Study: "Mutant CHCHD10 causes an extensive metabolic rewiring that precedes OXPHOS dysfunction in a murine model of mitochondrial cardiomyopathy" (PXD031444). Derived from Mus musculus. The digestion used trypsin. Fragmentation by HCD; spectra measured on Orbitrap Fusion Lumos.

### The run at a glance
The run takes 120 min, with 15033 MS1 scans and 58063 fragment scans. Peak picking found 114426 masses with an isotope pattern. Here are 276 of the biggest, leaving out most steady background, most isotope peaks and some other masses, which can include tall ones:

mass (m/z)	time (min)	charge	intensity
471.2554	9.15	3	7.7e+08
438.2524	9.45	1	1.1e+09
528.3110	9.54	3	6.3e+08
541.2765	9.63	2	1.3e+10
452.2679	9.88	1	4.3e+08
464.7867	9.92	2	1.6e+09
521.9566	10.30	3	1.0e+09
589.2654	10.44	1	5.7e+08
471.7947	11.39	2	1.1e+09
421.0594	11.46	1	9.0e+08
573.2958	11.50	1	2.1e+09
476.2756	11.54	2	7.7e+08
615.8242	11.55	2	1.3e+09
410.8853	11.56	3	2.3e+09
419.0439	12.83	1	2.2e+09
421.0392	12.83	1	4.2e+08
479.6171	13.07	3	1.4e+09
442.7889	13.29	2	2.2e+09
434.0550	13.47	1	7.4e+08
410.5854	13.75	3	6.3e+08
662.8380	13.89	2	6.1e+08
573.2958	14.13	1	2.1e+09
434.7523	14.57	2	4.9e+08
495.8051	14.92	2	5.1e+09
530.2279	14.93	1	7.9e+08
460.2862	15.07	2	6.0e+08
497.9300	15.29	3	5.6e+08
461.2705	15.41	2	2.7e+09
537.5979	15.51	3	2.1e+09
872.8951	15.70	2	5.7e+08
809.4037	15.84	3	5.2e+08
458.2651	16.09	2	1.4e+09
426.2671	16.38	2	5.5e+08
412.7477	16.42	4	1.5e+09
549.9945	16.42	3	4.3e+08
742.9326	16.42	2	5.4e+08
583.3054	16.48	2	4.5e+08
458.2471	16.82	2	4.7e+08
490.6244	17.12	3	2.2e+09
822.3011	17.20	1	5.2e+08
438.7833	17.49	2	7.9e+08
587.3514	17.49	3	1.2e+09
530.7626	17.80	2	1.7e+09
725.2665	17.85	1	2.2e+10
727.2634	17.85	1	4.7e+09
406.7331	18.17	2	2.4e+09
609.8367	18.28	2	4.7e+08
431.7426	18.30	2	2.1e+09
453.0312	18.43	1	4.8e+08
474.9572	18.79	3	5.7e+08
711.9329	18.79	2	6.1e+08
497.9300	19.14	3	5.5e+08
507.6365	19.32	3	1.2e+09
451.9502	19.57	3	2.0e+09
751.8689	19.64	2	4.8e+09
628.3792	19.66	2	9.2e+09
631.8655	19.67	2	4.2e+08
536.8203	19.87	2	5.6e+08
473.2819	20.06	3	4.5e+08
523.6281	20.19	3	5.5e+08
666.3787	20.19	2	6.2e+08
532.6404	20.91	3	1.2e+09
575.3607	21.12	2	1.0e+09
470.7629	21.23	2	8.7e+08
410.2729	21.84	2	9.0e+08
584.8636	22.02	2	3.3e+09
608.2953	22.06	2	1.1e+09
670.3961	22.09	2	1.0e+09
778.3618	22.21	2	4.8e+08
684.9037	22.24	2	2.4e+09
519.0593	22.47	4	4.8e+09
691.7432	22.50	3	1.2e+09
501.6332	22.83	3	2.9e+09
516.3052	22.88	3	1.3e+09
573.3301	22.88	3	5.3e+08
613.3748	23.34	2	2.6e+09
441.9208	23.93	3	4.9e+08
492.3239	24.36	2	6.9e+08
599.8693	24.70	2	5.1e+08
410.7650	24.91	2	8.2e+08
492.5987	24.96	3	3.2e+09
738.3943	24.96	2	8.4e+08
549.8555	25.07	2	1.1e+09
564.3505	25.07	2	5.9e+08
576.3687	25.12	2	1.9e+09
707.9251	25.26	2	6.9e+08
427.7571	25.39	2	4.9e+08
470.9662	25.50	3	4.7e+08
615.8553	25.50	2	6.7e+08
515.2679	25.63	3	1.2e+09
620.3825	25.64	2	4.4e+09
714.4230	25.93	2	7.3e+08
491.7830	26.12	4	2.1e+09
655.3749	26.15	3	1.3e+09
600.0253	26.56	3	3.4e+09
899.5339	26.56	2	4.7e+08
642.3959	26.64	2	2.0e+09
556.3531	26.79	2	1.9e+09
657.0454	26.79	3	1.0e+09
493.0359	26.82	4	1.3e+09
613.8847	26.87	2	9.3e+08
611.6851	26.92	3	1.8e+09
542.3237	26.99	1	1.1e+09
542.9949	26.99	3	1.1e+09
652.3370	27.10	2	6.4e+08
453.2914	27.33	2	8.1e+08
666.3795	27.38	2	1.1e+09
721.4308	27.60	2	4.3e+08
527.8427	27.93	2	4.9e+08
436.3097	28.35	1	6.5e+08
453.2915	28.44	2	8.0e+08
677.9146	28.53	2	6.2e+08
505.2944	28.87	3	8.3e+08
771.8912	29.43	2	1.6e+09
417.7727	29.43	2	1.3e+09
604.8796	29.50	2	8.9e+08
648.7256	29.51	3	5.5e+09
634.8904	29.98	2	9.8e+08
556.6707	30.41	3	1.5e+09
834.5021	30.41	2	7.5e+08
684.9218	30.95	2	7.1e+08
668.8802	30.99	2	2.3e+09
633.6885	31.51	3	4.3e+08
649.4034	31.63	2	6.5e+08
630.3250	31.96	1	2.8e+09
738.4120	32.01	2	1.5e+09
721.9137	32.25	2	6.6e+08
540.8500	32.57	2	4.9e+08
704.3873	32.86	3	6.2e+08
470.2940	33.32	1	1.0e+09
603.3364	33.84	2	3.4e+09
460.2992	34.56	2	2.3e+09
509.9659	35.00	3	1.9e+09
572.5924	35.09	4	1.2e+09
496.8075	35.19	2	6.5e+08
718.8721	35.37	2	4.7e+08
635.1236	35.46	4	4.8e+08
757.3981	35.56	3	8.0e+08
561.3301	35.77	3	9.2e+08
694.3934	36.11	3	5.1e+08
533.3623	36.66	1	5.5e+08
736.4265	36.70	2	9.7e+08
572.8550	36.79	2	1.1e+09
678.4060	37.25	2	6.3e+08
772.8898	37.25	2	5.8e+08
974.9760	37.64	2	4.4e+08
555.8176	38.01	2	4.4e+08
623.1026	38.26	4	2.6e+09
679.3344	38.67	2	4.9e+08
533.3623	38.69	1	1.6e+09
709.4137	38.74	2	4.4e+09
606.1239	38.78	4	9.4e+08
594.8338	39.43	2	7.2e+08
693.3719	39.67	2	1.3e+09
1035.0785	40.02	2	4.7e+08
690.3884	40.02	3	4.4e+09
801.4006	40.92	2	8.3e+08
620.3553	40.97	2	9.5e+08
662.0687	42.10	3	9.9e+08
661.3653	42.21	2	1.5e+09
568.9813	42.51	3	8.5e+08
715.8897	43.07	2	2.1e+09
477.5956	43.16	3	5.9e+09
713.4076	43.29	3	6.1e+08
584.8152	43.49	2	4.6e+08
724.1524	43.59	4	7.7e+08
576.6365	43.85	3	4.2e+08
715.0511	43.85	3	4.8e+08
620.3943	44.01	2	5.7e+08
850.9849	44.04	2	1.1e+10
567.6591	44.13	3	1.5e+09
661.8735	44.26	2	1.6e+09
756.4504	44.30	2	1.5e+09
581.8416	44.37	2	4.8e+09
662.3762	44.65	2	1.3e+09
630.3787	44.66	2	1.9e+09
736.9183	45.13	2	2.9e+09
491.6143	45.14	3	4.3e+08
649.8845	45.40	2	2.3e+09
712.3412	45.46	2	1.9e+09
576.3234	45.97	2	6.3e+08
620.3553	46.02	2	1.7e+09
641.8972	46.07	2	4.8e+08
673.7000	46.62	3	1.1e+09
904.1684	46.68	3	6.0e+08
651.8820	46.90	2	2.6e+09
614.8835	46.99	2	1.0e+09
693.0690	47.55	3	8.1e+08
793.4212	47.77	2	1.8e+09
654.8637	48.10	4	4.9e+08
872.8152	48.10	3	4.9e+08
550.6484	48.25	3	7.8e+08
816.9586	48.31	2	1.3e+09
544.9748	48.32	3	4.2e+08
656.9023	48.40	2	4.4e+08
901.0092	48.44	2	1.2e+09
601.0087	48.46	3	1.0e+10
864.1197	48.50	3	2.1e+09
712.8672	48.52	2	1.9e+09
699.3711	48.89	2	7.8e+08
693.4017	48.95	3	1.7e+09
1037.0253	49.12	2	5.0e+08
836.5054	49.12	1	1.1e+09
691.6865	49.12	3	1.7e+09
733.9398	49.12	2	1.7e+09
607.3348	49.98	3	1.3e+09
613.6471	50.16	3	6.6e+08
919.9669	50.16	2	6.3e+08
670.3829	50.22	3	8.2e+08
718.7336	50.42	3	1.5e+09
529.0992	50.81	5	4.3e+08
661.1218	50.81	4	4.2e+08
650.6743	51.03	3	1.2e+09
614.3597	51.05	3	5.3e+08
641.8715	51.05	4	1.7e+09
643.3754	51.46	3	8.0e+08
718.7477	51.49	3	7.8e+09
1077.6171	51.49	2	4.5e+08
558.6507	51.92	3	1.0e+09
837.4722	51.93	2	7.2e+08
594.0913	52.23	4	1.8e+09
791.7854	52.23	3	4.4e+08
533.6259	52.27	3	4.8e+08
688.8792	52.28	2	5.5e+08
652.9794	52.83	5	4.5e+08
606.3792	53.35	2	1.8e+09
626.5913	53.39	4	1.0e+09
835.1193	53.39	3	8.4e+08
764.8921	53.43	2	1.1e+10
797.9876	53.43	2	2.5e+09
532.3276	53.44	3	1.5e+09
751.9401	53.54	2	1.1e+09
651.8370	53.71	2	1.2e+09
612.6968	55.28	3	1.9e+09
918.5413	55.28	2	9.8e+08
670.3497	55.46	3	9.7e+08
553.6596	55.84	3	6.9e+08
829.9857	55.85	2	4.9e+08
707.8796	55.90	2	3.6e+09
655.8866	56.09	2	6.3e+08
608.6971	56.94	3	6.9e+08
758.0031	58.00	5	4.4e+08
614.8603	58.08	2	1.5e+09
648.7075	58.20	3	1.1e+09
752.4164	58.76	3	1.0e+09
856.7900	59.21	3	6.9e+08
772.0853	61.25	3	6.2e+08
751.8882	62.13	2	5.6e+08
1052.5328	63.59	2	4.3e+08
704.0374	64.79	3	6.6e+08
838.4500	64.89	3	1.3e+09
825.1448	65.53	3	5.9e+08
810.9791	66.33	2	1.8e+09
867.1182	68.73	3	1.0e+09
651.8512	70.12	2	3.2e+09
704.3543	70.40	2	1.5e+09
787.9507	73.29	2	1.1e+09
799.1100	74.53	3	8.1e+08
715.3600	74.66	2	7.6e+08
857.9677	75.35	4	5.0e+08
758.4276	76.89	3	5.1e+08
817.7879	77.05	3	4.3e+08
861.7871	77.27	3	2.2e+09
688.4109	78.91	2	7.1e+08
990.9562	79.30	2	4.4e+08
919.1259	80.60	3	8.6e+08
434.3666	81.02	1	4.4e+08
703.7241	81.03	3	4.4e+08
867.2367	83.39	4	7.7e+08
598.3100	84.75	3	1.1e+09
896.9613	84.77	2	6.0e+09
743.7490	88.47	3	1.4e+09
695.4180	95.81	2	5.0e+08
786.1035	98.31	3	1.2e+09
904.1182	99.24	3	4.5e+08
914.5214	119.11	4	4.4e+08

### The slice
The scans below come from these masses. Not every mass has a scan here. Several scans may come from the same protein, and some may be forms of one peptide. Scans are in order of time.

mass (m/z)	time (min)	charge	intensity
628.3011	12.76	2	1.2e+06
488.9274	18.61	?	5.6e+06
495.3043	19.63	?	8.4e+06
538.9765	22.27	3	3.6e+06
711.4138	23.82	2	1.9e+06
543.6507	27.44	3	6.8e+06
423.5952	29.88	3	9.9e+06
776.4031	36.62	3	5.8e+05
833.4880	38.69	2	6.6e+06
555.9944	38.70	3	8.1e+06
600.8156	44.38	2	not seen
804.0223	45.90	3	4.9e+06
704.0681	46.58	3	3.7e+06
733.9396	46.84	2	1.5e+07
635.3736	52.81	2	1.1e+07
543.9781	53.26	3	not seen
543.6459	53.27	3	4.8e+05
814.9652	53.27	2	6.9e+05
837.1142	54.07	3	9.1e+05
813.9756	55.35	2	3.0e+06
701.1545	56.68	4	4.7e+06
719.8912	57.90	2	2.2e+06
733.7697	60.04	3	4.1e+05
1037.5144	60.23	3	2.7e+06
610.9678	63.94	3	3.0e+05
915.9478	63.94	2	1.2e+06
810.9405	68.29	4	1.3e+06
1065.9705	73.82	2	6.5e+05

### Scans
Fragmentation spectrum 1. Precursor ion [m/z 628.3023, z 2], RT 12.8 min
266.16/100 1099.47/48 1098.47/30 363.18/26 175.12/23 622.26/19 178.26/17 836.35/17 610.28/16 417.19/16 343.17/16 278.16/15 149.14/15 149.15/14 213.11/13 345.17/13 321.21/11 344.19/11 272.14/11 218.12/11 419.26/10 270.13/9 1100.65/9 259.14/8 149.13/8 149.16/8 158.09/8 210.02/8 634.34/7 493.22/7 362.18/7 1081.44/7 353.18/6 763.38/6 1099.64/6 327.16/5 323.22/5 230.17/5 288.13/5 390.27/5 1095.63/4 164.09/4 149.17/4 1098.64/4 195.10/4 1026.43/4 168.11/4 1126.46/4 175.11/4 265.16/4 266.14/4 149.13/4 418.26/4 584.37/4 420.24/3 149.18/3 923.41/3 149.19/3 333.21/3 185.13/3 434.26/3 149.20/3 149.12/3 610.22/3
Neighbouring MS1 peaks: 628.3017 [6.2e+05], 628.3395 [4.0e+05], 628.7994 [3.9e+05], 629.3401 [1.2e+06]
Identified fragments:
175.12 → y1 +R
493.22 → y4 +C(+57.02)AS
622.26 → y5 +E
836.35 → y7 +VD
420.24 → b1 +(+304.21)-D
634.34 → b3 +VD
763.38 → b4 +E
923.41 → b5 +C(+57.02)
158.09 → y1-NH3
Shortlist:
1. (+304.21)-DVDEC(+57.02)ASR (prob. 90%)
From: Latent-transforming growth factor beta-binding protein 2 (Ltbp2, O08999)

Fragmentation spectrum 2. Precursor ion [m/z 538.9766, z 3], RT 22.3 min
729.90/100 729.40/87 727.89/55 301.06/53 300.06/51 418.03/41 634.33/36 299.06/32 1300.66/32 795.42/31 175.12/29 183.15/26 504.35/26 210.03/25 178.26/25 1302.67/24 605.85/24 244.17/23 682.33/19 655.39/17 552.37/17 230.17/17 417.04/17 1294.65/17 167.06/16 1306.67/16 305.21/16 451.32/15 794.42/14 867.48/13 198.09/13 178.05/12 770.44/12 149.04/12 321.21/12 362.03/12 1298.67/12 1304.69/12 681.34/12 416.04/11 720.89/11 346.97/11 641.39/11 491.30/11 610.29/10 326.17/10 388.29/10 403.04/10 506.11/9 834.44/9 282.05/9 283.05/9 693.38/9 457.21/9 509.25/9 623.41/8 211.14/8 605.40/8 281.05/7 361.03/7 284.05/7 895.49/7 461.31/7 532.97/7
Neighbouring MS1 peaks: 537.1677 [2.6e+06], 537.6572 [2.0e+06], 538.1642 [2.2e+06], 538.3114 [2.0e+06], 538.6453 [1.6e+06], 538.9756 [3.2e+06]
Identified fragments:
175.12 → y1 +R
634.33 → y6
491.30 → b3++ +(+304.21)-EK(+304.21)D
605.85 → b6++ +TAG
655.39 → b7++ +V
532.97 → precursor-H2O+++
305.21 → whole tag
Shortlist:
1. (+304.21)-EK(+304.21)DTAGVMR (prob. 90%)
From: Protein phosphatase 1 regulatory subunit 12A (Ppp1r12a, Q9DBR7)

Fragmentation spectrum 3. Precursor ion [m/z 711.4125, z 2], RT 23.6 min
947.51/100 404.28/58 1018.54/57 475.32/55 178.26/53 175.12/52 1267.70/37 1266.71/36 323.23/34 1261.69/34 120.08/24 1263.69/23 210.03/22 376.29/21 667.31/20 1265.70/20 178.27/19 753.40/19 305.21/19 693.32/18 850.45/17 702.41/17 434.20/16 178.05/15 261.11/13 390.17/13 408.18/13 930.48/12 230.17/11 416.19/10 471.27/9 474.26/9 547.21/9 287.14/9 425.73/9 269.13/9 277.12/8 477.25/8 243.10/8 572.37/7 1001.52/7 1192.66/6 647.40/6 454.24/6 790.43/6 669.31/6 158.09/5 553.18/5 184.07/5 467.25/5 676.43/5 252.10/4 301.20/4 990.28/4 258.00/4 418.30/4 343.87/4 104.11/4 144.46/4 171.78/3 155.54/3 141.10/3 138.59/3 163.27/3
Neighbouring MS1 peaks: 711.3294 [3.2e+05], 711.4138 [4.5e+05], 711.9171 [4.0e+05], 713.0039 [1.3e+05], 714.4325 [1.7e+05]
Identified fragments:
175.12 → y1 +R
471.27 → y5
753.40 → y9
850.45 → y10 +P
425.73 → y10++
947.51 → y11 +P
474.26 → y11++
1018.54 → y12 +A
404.28 → b1 +(+304.21)-V
475.32 → b2 +A
572.37 → b3 +P
158.09 → y1-NH3
454.24 → y5-NH3
930.48 → y11-NH3
1001.52 → y12-NH3
376.29 → a1
702.41 → precursor-H2O++
477.25 → internal-PPPGGA
305.21 → whole tag
Shortlist:
1. (+304.21)-VAPPPGGAPGAAR (prob. 99%)
From: Egl nine homolog 1 (Egln1, Q91YE3)

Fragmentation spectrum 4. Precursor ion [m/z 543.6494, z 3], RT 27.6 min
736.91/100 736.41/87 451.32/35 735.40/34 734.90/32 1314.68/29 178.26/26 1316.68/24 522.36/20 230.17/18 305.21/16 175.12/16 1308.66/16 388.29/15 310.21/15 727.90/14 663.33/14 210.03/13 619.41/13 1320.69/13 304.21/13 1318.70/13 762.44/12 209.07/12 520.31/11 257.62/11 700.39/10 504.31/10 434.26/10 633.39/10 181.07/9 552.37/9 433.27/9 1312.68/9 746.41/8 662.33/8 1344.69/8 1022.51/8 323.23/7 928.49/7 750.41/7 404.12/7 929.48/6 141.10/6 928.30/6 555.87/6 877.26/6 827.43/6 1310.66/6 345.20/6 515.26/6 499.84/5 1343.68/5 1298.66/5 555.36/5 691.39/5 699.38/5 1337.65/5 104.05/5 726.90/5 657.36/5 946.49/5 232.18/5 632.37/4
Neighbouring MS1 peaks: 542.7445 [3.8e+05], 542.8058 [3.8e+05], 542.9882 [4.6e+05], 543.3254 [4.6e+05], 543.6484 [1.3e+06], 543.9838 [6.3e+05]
Identified fragments:
175.12 → y1 +R
304.21 → y2++ +K(+304.21)
434.26 → y4++ +ME
520.31 → b2 +(+304.21)-SQ
633.39 → b3 +L
762.44 → b4 +E
1022.51 → b6 +ME
104.05 → immonium M
305.21 → whole tag
Shortlist:
1. (+304.21)-SQLEMEK(+304.21)R (prob. 90%)
From: Protein phosphatase 1 regulatory subunit 12A (Ppp1r12a, Q9DBR7)

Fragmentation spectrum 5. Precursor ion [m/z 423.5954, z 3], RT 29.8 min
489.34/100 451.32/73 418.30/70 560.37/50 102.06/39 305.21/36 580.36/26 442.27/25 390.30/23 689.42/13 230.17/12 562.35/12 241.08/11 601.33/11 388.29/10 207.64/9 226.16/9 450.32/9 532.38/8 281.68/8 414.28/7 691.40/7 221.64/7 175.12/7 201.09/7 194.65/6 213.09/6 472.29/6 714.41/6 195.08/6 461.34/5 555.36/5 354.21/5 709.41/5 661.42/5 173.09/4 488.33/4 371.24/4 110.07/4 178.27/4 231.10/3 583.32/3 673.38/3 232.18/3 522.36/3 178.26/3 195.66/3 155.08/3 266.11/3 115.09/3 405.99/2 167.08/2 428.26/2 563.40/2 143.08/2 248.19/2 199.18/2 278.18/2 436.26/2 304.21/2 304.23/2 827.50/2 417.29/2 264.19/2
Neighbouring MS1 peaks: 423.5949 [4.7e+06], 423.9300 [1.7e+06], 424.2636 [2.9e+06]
Identified fragments:
175.12 → y1 +R
371.24 → y3 +PV
472.29 → y4 +T
601.33 → y5 +E
714.41 → y6 +I
827.50 → y7 +L
442.27 → b1 +(+304.21)-H
221.64 → b1++
555.36 → b2 +L
278.18 → b2++
354.21 → y3-NH3
583.32 → y5-H2O
414.28 → a1
102.06 → immonium E
110.07 → immonium H
305.21 → whole tag
Shortlist:
1. (+304.21)-HLIETPVR (prob. 90%)
From: Heat shock protein beta-3 (Hspb3, Q9QZ57)

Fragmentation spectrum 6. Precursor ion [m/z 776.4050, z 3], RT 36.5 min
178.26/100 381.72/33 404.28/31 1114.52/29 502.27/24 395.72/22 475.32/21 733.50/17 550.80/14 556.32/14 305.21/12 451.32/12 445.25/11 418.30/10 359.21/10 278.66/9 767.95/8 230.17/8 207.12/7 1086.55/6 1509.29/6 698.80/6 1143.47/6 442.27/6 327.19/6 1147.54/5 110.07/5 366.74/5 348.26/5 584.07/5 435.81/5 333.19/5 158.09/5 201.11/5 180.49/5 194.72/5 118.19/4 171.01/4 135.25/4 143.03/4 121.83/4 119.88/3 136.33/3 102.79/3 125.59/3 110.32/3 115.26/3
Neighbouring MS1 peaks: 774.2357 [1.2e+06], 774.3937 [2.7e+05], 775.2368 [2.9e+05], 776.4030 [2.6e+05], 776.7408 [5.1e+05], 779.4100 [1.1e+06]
Identified fragments: no assignments
Shortlist: unknown

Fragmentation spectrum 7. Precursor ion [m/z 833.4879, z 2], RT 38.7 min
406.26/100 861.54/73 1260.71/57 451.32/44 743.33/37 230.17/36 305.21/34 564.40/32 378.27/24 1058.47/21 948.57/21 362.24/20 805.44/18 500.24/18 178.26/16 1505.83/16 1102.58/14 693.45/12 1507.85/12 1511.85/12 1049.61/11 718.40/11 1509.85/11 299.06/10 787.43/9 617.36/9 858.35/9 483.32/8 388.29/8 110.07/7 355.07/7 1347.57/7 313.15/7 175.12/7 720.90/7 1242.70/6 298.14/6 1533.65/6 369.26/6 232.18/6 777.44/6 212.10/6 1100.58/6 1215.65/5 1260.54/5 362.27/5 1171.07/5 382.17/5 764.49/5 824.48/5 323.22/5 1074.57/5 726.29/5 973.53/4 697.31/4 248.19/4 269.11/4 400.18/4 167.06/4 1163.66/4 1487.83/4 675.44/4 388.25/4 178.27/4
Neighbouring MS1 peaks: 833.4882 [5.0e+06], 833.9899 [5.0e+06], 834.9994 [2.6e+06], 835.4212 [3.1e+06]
Identified fragments:
451.32 → y1 +K(+304.21)
564.40 → y2 +L
693.45 → y3 +E
764.49 → y4 +A
861.54 → y5 +P
948.57 → y6 +S
1049.61 → y7 +T
1163.66 → y8 +N
1260.71 → y9 +P
406.26 → b1 +(+304.21)-T
617.36 → b3 +PN
718.40 → b4 +T
805.44 → b5 +S
973.53 → b7 +PA
1102.58 → b8 +E
1215.65 → b9 +L
675.44 → y3-H2O
1242.70 → y9-H2O
787.43 → b5-H2O
378.27 → a1
777.44 → a5
824.48 → precursor-H2O++
212.10 → internal-PN
298.14 → internal-PAE
313.15 → internal-PNT
400.18 → internal-PNTS
305.21 → whole tag
Shortlist:
1. (+304.21)-TPNTSPAELK(+304.21) (prob. 99%)
From: Vitamin D-binding protein (Gc, P21614)

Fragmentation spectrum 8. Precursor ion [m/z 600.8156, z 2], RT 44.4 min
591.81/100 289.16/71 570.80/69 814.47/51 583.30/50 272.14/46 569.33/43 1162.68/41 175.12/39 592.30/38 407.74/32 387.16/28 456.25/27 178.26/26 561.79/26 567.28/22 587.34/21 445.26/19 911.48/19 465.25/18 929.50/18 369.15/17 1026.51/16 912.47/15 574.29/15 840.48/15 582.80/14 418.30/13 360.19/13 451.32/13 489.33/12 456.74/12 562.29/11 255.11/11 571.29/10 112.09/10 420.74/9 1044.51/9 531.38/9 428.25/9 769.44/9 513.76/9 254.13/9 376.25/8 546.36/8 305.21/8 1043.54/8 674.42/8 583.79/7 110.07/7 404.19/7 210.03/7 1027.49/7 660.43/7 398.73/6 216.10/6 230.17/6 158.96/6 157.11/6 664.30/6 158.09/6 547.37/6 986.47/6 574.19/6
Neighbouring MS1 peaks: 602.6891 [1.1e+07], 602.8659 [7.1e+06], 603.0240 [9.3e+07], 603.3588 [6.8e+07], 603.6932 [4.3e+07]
Identified fragments: no assignments
Shortlist: unassigned

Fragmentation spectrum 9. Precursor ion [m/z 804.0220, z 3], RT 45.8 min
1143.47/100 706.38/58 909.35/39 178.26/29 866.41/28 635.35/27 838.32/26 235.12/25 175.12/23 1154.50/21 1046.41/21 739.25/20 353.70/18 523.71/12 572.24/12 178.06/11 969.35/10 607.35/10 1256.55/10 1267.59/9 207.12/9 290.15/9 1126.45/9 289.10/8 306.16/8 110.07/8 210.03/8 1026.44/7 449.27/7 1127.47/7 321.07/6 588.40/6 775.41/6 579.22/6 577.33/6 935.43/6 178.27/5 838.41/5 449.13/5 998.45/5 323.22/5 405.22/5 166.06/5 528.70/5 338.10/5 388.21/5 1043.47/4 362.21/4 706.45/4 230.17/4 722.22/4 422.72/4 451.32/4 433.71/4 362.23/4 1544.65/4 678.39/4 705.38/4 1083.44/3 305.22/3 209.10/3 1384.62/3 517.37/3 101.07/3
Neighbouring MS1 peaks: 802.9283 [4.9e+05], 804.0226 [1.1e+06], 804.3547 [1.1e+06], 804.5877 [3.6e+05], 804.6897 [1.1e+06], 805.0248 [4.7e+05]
Identified fragments:
175.12 → y1 +R
290.15 → y2 +D
579.22 → y4 +C(+57.02)E
739.25 → y5 +C(+57.02)
838.32 → y6 +V
909.35 → y7 +A
1046.41 → y8 +H
523.71 → y8++
1143.47 → y9 +P
572.24 → y9++
1256.55 → y10 +L
1384.62 → y11 +Q
1544.65 → y12 +C(+57.02)
362.23 → b1 +(+304.21)-G
449.27 → b2 +S
635.35 → b3 +W
706.38 → b4 +A
866.41 → b5 +C(+57.02)
1026.44 → b6 +C(+57.02)
1154.50 → b7 +Q
1267.59 → b8 +L
722.22 → y5-NH3
1126.45 → y9-NH3
607.35 → a3
678.39 → a4
998.45 → a6
207.12 → internal-PH-CO
209.10 → internal-HA
235.12 → internal-PH
289.10 → internal-C(+57.02)Q
306.16 → internal-PHA
321.07 → internal-C(+57.02)C(+57.02)
405.22 → internal-PHAV
449.13 → internal-C(+57.02)C(+57.02)Q
101.07 → immonium Q
110.07 → immonium H
305.22 → whole tag
Shortlist:
1. (+304.21)-GSWAC(+57.02)C(+57.02)QLPHAVC(+57.02)C(+57.02)EDR (prob. 99%)
From: Progranulin (Grn, P28798)

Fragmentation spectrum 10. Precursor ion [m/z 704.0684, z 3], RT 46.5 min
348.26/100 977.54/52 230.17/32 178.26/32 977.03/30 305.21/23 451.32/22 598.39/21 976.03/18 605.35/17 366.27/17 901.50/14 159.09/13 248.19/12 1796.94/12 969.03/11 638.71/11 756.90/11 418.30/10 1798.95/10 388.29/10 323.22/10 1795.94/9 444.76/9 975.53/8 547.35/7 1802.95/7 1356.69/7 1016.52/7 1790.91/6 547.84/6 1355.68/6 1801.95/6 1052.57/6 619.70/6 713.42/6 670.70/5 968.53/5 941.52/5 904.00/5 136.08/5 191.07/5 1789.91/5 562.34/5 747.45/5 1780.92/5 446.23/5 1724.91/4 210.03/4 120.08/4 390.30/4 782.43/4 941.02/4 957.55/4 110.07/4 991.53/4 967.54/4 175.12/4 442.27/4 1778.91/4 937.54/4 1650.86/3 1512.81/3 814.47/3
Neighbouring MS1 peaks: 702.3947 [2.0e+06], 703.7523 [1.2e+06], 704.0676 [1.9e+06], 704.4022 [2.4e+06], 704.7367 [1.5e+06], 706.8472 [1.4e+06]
Identified fragments:
451.32 → y1 +K(+304.21)
598.39 → y2 +F
713.42 → y3 +D
901.50 → y5 +ST
1016.52 → y6 +D
782.43 → y8++ +K(+304.21)D
418.30 → b1 +(+304.21)-L
547.35 → b2 +E
547.84 → b4++ +K(+304.21)D
605.35 → b5++ +D
1512.81 → b8 +STD
756.90 → b8++
390.30 → a1
120.08 → immonium F
305.21 → whole tag
Shortlist:
1. (+304.21)-LEK(+304.21)DDSTDFK(+304.21) (prob. 99%)
From: Protein phosphatase 1 regulatory subunit 12A (Ppp1r12a, Q9DBR7)

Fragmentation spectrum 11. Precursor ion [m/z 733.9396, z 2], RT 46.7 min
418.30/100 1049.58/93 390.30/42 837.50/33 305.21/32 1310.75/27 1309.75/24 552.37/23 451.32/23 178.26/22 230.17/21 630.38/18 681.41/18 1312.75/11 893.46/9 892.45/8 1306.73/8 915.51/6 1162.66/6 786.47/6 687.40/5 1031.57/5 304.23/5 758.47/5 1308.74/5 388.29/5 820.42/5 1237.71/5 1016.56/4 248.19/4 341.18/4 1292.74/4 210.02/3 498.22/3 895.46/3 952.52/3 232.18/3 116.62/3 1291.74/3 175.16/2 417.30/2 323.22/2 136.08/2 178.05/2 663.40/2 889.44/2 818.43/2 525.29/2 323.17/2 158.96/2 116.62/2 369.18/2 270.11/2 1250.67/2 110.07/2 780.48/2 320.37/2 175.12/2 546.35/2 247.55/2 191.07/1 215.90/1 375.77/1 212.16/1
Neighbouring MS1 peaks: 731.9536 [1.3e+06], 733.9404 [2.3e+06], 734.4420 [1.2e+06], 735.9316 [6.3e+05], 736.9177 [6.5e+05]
Identified fragments:
451.32 → y1 +K(+304.21)
552.37 → y2 +T
681.41 → y3 +E
780.48 → y4 +V
837.50 → y5 +G
952.52 → y6 +D
1049.58 → y7 +P
525.29 → y7++
418.30 → b1 +(+304.21)-L
630.38 → b3 +PD
687.40 → b4 +G
786.47 → b5 +V
915.51 → b6 +E
1016.56 → b7 +T
663.40 → y3-H2O
1031.57 → y7-H2O
390.30 → a1
758.47 → a5
270.11 → internal-PDG
369.18 → internal-PDGV
498.22 → internal-PDGVE
305.21 → whole tag
Shortlist:
1. (+304.21)-LPDGVETK(+304.21) (prob. 99%)
From: Heat shock protein beta-3 (Hspb3, Q9QZ57)

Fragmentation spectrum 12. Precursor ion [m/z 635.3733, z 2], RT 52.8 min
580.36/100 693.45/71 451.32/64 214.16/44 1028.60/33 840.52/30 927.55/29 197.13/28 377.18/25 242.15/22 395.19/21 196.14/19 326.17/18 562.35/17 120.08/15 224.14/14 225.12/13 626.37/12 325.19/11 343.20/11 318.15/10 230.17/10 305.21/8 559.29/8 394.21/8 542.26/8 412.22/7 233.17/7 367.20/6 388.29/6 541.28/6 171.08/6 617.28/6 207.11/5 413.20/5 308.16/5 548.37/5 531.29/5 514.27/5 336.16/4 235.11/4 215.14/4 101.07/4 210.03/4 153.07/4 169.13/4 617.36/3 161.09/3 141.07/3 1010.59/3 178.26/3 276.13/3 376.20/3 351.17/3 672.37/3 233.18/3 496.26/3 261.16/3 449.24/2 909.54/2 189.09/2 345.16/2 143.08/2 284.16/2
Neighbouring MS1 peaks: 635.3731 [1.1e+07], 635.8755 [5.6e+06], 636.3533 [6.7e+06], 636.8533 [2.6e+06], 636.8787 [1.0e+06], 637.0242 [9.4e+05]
Identified fragments:
451.32 → y1 +K(+304.21)
580.36 → y2 +E
693.45 → y3 +I
840.52 → y4 +F
927.55 → y5 +S
1028.60 → y6 +T
242.15 → b2 +QL
343.20 → b3 +T
562.35 → y2-H2O
909.54 → y5-H2O
1010.59 → y6-H2O
224.14 → b2-H2O
225.12 → b2-NH3
325.19 → b3-H2O
326.17 → b3-NH3
412.22 → b4-H2O
413.20 → b4-NH3
559.29 → b5-H2O
672.37 → b6-H2O
101.07 → a1
214.16 → a2
626.37 → precursor-H2O++
161.09 → internal-TS-CO
171.08 → internal-TS-H2O
189.09 → internal-TS
197.13 → internal-LT-H2O
207.11 → internal-SF-CO
215.14 → internal-LT
233.17 → internal-FI-CO
235.11 → internal-SF
261.16 → internal-FI
318.15 → internal-TSF-H2O
336.16 → internal-TSF
449.24 → internal-LTSF
120.08 → immonium F
305.21 → whole tag
Shortlist:
1. QLTSFIEK(+304.21) (prob. 99%)
From: Vitamin D-binding protein (Gc, P21614)

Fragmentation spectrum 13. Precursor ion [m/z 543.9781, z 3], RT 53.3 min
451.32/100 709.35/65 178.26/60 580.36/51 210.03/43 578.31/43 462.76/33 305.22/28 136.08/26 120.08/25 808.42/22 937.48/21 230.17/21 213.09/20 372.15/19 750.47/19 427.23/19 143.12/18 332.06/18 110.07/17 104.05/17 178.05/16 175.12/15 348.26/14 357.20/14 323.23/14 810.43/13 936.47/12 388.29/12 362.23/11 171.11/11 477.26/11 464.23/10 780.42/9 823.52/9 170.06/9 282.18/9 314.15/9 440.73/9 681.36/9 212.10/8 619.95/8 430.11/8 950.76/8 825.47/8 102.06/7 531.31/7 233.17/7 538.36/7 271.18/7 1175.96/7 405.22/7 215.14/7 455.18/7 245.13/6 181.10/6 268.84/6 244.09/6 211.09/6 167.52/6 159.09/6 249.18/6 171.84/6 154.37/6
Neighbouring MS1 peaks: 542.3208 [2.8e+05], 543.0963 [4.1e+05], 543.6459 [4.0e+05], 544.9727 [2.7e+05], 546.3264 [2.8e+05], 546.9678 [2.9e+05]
Identified fragments:
451.32 → y1 +K(+304.21)
580.36 → y2 +E
750.47 → y4 +GL
362.23 → b1 +(+304.21)-G
477.26 → b2 +D
578.31 → b3 +T
709.35 → b4 +M
808.42 → b5 +V
936.47 → b7 +AG
681.36 → a4
780.42 → a5
102.06 → immonium E
104.05 → immonium M
305.22 → whole tag
937.48 → b7 iso1
Shortlist:
1. (+304.21)-GDTMVAGLEK(+304.21) isolated at M+1 (prob. 99%)
From: Progranulin (Grn, P28798)

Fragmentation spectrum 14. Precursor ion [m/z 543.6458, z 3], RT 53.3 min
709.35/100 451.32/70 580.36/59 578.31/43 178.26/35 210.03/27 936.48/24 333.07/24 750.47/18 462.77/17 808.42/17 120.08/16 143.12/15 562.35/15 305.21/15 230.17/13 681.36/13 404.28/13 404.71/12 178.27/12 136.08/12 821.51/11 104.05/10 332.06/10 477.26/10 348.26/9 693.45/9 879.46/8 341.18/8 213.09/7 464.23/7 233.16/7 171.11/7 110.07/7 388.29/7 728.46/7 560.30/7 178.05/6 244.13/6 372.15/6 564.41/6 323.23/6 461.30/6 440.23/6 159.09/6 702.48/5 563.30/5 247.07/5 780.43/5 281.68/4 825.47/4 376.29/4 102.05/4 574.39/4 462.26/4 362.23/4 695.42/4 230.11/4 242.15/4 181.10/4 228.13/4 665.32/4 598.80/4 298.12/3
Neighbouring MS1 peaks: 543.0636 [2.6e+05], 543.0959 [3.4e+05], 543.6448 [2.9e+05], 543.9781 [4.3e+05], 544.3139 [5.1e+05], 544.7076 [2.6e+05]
Identified fragments:
451.32 → y1 +K(+304.21)
580.36 → y2 +E
693.45 → y3 +L
750.47 → y4 +G
821.51 → y5 +A
362.23 → b1 +(+304.21)-G
477.26 → b2 +D
578.31 → b3 +T
709.35 → b4 +M
808.42 → b5 +V
879.46 → b6 +A
936.48 → b7 +G
562.35 → y2-H2O
281.68 → y2-H2O++
560.30 → b3-H2O
681.36 → a4
780.43 → a5
143.12 → internal-VA-CO
171.11 → internal-VA
228.13 → internal-VAG
242.15 → internal-AGL
102.05 → immonium E
104.05 → immonium M
305.21 → whole tag
Shortlist:
1. (+304.21)-GDTMVAGLEK(+304.21) (prob. 99%)
From: Progranulin (Grn, P28798)

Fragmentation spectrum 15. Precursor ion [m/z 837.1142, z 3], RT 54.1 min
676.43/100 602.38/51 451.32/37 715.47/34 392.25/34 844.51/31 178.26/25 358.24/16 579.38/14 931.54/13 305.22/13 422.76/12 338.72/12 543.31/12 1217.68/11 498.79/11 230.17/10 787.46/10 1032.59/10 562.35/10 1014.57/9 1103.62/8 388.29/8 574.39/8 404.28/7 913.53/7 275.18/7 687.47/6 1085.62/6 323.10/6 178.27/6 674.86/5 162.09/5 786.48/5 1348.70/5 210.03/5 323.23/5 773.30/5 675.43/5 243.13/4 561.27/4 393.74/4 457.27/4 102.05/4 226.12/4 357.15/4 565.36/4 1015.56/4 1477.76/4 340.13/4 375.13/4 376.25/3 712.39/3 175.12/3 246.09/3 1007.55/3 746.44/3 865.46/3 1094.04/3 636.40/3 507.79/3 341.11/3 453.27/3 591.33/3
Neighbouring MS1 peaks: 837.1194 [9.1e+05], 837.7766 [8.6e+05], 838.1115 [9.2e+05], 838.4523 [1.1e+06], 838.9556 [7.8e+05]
Identified fragments:
451.32 → y1 +K(+304.21)
579.38 → y2 +Q
676.43 → y3 +P
338.72 → y3++
392.25 → b1 +(+304.21)-S
602.38 → b3 +PL
715.47 → b4 +I
844.51 → b5 +E
931.54 → b6 +S
1032.59 → b7 +T
1103.62 → b8 +A
1217.68 → b9 +N
1348.70 → b10 +M
1477.76 → b11 +E
562.35 → y2-NH3
786.48 → y4-H2O
787.46 → y4-NH3
1015.56 → y6-NH3
913.53 → b6-H2O
1014.57 → b7-H2O
1085.62 → b8-H2O
574.39 → a3
687.47 → a4
226.12 → internal-QP
243.13 → internal-IE
246.09 → internal-NM
357.15 → internal-NNQ
375.13 → internal-NME
453.27 → internal-PLIE
102.05 → immonium E
305.22 → whole tag
Shortlist:
1. (+304.21)-SPLIESTANMENNQPQK(+304.21) (prob. 99%)
From: Protein phosphatase 1 regulatory subunit 12A (Ppp1r12a, Q9DBR7)

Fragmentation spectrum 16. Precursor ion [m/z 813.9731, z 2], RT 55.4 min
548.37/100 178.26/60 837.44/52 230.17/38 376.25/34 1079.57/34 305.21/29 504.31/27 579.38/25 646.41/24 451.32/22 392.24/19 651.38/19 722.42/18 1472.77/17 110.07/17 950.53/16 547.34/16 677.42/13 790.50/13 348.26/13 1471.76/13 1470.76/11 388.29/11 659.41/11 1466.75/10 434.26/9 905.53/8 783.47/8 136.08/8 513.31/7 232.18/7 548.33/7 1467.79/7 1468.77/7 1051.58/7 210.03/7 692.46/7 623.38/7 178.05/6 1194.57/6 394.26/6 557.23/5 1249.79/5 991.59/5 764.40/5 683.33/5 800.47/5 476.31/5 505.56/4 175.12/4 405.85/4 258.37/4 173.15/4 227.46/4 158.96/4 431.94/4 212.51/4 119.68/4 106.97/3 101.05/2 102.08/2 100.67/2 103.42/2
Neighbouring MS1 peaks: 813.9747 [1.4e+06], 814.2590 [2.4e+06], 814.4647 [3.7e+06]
Identified fragments:
451.32 → y1 +K(+304.21)
548.37 → y2 +P
677.42 → y3 +E
790.50 → y4 +I
905.53 → y5 +D
376.25 → b1 +(+304.21)-A
504.31 → b2 +Q
651.38 → b3 +F
722.42 → b4 +A
837.44 → b5 +D
950.53 → b6 +I
1079.57 → b7 +E
659.41 → y3-H2O
348.26 → a1
476.31 → a2
623.38 → a3
1051.58 → a7
305.21 → whole tag
Shortlist:
1. (+304.21)-AQFADIEPK(+304.21) (prob. 99%)
From: Egl nine homolog 1 (Egln1, Q91YE3)

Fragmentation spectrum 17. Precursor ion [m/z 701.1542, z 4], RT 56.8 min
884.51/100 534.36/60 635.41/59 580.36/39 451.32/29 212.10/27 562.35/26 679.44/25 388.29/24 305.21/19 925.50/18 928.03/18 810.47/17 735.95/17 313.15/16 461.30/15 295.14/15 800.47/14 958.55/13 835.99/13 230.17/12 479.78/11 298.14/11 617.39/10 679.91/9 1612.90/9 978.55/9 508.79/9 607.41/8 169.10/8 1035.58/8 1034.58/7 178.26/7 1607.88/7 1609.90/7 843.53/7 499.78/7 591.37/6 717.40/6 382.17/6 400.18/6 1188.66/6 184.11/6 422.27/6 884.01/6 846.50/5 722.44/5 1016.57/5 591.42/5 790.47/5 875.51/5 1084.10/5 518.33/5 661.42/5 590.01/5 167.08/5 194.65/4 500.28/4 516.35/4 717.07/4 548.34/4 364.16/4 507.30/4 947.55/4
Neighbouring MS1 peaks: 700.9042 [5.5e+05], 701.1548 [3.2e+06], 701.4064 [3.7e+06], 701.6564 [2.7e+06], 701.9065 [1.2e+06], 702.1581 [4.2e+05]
Identified fragments:
451.32 → y1 +K(+304.21)
580.36 → y2 +E
679.44 → y3 +V
810.47 → y4 +M
925.50 → y5 +D
735.95 → y7++ +LK(+304.21)
800.47 → y8++ +E
835.99 → y9++ +A
884.51 → y10++ +P
590.01 → y10+++
928.03 → y11++ +S
978.55 → y12++ +T
1035.58 → y13++ +N
1084.10 → y14++ +P
534.36 → b2 +TK(+304.21)
635.41 → b3 +T
846.50 → b5 +PN
947.55 → b6 +T
1034.58 → b7 +S
562.35 → y2-H2O
661.42 → y3-H2O
875.51 → y10-H2O++
516.35 → b2-H2O
617.39 → b3-H2O
1016.57 → b7-H2O
508.79 → b7-H2O++
607.41 → a3
169.10 → internal-PA
184.11 → internal-PN-CO
212.10 → internal-PN
295.14 → internal-TPN-H2O
298.14 → internal-PAE
313.15 → internal-TPN
400.18 → internal-PNTS
548.34 → internal-K(+304.21)D
790.47 → internal-ELK(+304.21)D
843.53 → internal-PAELK(+304.21)
958.55 → internal-PAELK(+304.21)D
305.21 → whole tag
Shortlist:
1. TK(+304.21)TPNTSPAELK(+304.21)DMVEK(+304.21) (prob. 99%)
From: Vitamin D-binding protein (Gc, P21614)

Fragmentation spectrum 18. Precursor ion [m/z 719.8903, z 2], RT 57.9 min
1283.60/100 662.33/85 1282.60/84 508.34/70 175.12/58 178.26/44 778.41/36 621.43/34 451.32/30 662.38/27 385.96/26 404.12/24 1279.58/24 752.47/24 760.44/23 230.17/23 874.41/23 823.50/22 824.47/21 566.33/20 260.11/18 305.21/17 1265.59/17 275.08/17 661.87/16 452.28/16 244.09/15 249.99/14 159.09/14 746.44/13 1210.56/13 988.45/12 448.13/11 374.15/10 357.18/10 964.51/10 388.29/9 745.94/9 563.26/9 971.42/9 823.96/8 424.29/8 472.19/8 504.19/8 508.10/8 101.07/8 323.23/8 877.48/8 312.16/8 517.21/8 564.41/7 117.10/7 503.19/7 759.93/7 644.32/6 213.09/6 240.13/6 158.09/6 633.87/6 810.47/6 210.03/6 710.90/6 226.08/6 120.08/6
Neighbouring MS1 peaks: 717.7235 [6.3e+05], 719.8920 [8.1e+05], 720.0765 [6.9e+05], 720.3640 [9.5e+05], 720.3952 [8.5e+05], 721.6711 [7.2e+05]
Identified fragments:
451.32 → y1 +K(+304.21)
508.34 → y2 +G
621.43 → y3 +L
752.47 → y4 +M
823.50 → y5 +A
260.11 → b2 +VC(+57.02)
374.15 → b3 +N
503.19 → b4 +E
988.45 → b9
971.42 → b9-NH3
305.21 → whole tag
Shortlist:
1. VC(+57.02)NELAMLGK(+304.21) (prob. 99%)
From: Vitamin D-binding protein (Gc, P21614)

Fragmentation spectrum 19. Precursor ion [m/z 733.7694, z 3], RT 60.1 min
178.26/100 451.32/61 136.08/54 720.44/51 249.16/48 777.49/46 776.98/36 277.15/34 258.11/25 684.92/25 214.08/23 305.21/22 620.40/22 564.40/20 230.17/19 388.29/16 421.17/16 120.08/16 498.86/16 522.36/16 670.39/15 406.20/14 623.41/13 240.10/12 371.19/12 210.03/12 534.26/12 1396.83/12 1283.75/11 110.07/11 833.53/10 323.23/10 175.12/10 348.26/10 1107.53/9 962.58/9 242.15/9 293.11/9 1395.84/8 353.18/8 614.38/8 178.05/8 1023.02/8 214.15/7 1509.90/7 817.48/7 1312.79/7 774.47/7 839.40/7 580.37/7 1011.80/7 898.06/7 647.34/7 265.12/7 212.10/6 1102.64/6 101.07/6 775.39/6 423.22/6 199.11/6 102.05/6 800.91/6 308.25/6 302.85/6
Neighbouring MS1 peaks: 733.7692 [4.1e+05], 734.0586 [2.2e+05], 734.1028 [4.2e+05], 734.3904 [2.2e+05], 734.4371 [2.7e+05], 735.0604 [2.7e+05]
Identified fragments:
451.32 → y1 +K(+304.21)
564.40 → y2 +L
498.86 → y3++ +K(+304.21)
620.40 → y5++ +NE
684.92 → y6++ +E
720.44 → y7++ +A
776.98 → y8++ +L
833.53 → y9++ +I
277.15 → b2 +LY
406.20 → b3 +E
534.26 → b4 +Q
647.34 → b5 +I
249.16 → a2
353.18 → internal-EQI-H2O
371.19 → internal-EQI
421.17 → internal-YEQ
101.07 → immonium Q
102.05 → immonium E
136.08 → immonium Y
305.21 → whole tag
777.49 → y8++ iso1
Shortlist:
1. LYEQILAENEK(+304.21)LK(+304.21) (prob. 99%)
From: Protein phosphatase 1 regulatory subunit 12A (Ppp1r12a, Q9DBR7)

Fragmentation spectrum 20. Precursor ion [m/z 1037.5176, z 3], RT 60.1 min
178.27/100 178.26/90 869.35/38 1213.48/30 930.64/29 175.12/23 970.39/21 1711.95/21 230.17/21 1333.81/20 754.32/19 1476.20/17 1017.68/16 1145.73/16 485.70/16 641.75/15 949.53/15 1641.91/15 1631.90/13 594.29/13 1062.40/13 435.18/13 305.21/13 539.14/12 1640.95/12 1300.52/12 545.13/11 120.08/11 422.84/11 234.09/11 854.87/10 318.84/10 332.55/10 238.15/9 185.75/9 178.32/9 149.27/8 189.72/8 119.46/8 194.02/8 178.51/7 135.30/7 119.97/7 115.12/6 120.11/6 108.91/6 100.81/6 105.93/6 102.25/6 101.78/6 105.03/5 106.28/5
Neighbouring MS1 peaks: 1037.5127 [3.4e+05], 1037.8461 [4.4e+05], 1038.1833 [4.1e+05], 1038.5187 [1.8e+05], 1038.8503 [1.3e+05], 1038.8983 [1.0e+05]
Identified fragments:
175.12 → y1 +R
930.64 → y5
1017.68 → y6 +S
1145.73 → y7 +Q
1333.81 → y9 +ST
1711.95 → y12 +AC(+57.02)F
949.53 → y14++ +SV
594.29 → b2 +(+304.21)-EC(+57.02)
754.32 → b3 +C(+57.02)
869.35 → b4 +D
970.39 → b5 +T
1213.48 → b7 +QD
1300.52 → b8 +S
120.08 → immonium F
305.21 → whole tag
Shortlist:
1. (+304.21)-EC(+57.02)C(+57.02)DTQDSVAC(+57.02)FSTQSPLLK(+304.21)R (prob. 99%)
From: Vitamin D-binding protein (Gc, P21614)

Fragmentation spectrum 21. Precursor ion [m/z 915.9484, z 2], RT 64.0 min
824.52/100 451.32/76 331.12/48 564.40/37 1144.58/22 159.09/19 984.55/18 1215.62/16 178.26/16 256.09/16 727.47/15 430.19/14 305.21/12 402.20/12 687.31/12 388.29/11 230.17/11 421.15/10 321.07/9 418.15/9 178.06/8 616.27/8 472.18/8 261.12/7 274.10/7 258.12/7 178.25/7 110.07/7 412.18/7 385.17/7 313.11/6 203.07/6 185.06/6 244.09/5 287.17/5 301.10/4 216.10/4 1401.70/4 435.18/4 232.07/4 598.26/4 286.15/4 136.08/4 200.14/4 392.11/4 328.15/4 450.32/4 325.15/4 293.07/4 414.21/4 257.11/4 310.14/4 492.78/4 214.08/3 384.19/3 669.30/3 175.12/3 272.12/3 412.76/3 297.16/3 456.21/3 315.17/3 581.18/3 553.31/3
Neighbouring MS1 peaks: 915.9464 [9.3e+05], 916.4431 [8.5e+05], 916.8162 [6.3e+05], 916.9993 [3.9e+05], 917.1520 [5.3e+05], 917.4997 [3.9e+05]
Identified fragments:
451.32 → y1 +K(+304.21)
564.40 → y2 +L
727.47 → y3 +Y
824.52 → y4 +P
984.55 → y5 +C(+57.02)
1144.58 → y6 +C(+57.02)
1215.62 → y7 +A
1401.70 → y8 +W
203.07 → b2 +DS
274.10 → b3 +A
331.12 → b4 +G
430.19 → b5 +V
616.27 → b6 +W
687.31 → b7 +A
185.06 → b2-H2O
256.09 → b3-H2O
313.11 → b4-H2O
412.18 → b5-H2O
598.26 → b6-H2O
669.30 → b7-H2O
402.20 → a5
216.10 → internal-SAG
232.07 → internal-AC(+57.02)
258.12 → internal-WA
261.12 → internal-PY
286.15 → internal-VW
293.07 → internal-C(+57.02)C(+57.02)-CO
315.17 → internal-SAGV
321.07 → internal-C(+57.02)C(+57.02)
392.11 → internal-AC(+57.02)C(+57.02)
414.21 → internal-AGVW
418.15 → internal-WAC(+57.02)
421.15 → internal-C(+57.02)PY
581.18 → internal-C(+57.02)C(+57.02)PY
136.08 → immonium Y
159.09 → immonium W
305.21 → whole tag
Shortlist:
1. DSAGVWAC(+57.02)C(+57.02)PYLK(+304.21) (prob. 99%)
From: Progranulin (Grn, P28798)

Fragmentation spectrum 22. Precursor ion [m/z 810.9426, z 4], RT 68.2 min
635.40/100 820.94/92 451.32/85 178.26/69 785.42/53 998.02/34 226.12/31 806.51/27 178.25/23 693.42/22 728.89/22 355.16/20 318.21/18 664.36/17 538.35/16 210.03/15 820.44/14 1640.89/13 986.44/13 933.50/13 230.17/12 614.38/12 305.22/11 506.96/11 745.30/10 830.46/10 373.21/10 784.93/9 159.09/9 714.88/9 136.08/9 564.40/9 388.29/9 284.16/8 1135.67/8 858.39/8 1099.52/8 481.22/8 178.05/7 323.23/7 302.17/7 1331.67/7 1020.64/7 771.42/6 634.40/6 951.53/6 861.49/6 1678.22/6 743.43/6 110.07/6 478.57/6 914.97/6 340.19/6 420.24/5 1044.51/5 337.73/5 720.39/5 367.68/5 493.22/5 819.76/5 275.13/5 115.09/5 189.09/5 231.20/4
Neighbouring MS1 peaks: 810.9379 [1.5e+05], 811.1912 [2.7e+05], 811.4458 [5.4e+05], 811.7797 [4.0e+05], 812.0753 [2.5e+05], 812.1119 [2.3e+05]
Identified fragments:
451.32 → y1 +K(+304.21)
538.35 → y2 +S
635.40 → y3 +P
318.21 → y3++
420.24 → b1 +(+304.21)-D
664.36 → b6++
728.89 → b7++ +E
785.42 → b8++ +L
1640.89 → b9 +A
820.94 → b9++
933.50 → b11++ +PQ
998.02 → b12++ +E
226.12 → internal-PQ
355.16 → internal-PQE
159.09 → immonium W
305.22 → whole tag
Shortlist:
1. (+304.21)-DSMQK(+304.21)EELAPQEPQWSLPSK(+304.21) (prob. 99%)
From: MAP7 domain-containing protein 1 (Map7d1, A2AJI0)

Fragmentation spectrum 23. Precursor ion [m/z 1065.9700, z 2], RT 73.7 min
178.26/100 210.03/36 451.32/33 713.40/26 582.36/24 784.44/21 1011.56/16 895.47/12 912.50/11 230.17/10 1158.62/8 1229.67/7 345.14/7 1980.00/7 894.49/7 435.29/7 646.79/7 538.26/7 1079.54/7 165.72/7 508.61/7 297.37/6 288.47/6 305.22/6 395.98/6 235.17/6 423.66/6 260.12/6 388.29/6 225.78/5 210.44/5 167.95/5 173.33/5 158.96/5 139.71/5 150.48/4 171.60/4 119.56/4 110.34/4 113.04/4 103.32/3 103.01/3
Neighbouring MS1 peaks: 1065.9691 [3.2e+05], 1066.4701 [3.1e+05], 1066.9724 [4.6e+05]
Identified fragments: no assignments
Shortlist: unknown

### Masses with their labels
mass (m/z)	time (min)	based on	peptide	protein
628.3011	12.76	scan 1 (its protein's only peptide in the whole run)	(+304.21)-DVDEC(+57.02)ASR	Ltbp2 (rests on one peptide)
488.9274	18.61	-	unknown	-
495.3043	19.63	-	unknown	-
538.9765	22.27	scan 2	(+304.21)-EK(+304.21)DTAGVMR	Ppp1r12a
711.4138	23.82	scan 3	(+304.21)-VAPPPGGAPGAAR	Egln1
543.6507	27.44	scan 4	(+304.21)-SQLEMEK(+304.21)R	Ppp1r12a
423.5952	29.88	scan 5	(+304.21)-HLIETPVR	Hspb3
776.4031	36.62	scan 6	unknown	-
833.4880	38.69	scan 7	(+304.21)-TPNTSPAELK(+304.21)	Gc
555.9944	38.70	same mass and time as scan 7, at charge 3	(+304.21)-TPNTSPAELK(+304.21)	Gc
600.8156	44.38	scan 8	unknown	-
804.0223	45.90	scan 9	(+304.21)-GSWAC(+57.02)C(+57.02)QLPHAVC(+57.02)C(+57.02)EDR	Grn
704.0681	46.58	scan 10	(+304.21)-LEK(+304.21)DDSTDFK(+304.21)	Ppp1r12a
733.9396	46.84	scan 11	(+304.21)-LPDGVETK(+304.21)	Hspb3
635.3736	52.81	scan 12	QLTSFIEK(+304.21)	Gc
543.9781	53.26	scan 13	(+304.21)-GDTMVAGLEK(+304.21) isolated at M+1	Grn
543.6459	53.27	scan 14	(+304.21)-GDTMVAGLEK(+304.21)	Grn
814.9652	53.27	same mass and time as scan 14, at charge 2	(+304.21)-GDTMVAGLEK(+304.21)	Grn
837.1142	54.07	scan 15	(+304.21)-SPLIESTANMENNQPQK(+304.21)	Ppp1r12a
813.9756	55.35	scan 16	(+304.21)-AQFADIEPK(+304.21)	Egln1
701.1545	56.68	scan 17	TK(+304.21)TPNTSPAELK(+304.21)DMVEK(+304.21)	Gc
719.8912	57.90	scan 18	VC(+57.02)NELAMLGK(+304.21)	Gc
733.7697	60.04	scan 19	LYEQILAENEK(+304.21)LK(+304.21)	Ppp1r12a
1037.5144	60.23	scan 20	(+304.21)-EC(+57.02)C(+57.02)DTQDSVAC(+57.02)FSTQSPLLK(+304.21)R	Gc
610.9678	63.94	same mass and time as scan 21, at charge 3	DSAGVWAC(+57.02)C(+57.02)PYLK(+304.21)	Grn
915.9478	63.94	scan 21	DSAGVWAC(+57.02)C(+57.02)PYLK(+304.21)	Grn
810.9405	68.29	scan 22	(+304.21)-DSMQK(+304.21)EELAPQEPQWSLPSK(+304.21)	Map7d1
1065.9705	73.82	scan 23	unknown	-

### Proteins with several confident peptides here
- Scans 2, 4, 10, 15 and 19: 5 peptides of Protein phosphatase 1 regulatory subunit 12A (Ppp1r12a, Q9DBR7). These scans cover residues 299-315, 461-469, 923-932, 934-946 and 977-984 of its 1029 residues.
- Scans 3 and 16: 2 peptides of Egl nine homolog 1 (Egln1, Q91YE3). These scans cover residues 75-87 and 328-336 of its 400 residues.
- Scans 5 and 11: 2 peptides of Heat shock protein beta-3 (Hspb3, Q9QZ57). These scans cover residues 8-15 and 124-131 of its 154 residues.
- Scans 7, 12, 17, 18 and 20: 5 peptides of Vitamin D-binding protein (Gc, P21614). These scans cover residues 28-37, 374-402 and 428-444 of its 476 residues.
- Scans 9, 13, 14 and 21: 3 peptides of Progranulin (Grn, P28798). These scans cover residues 417-426, 460-476 and 532-544 of its 589 residues.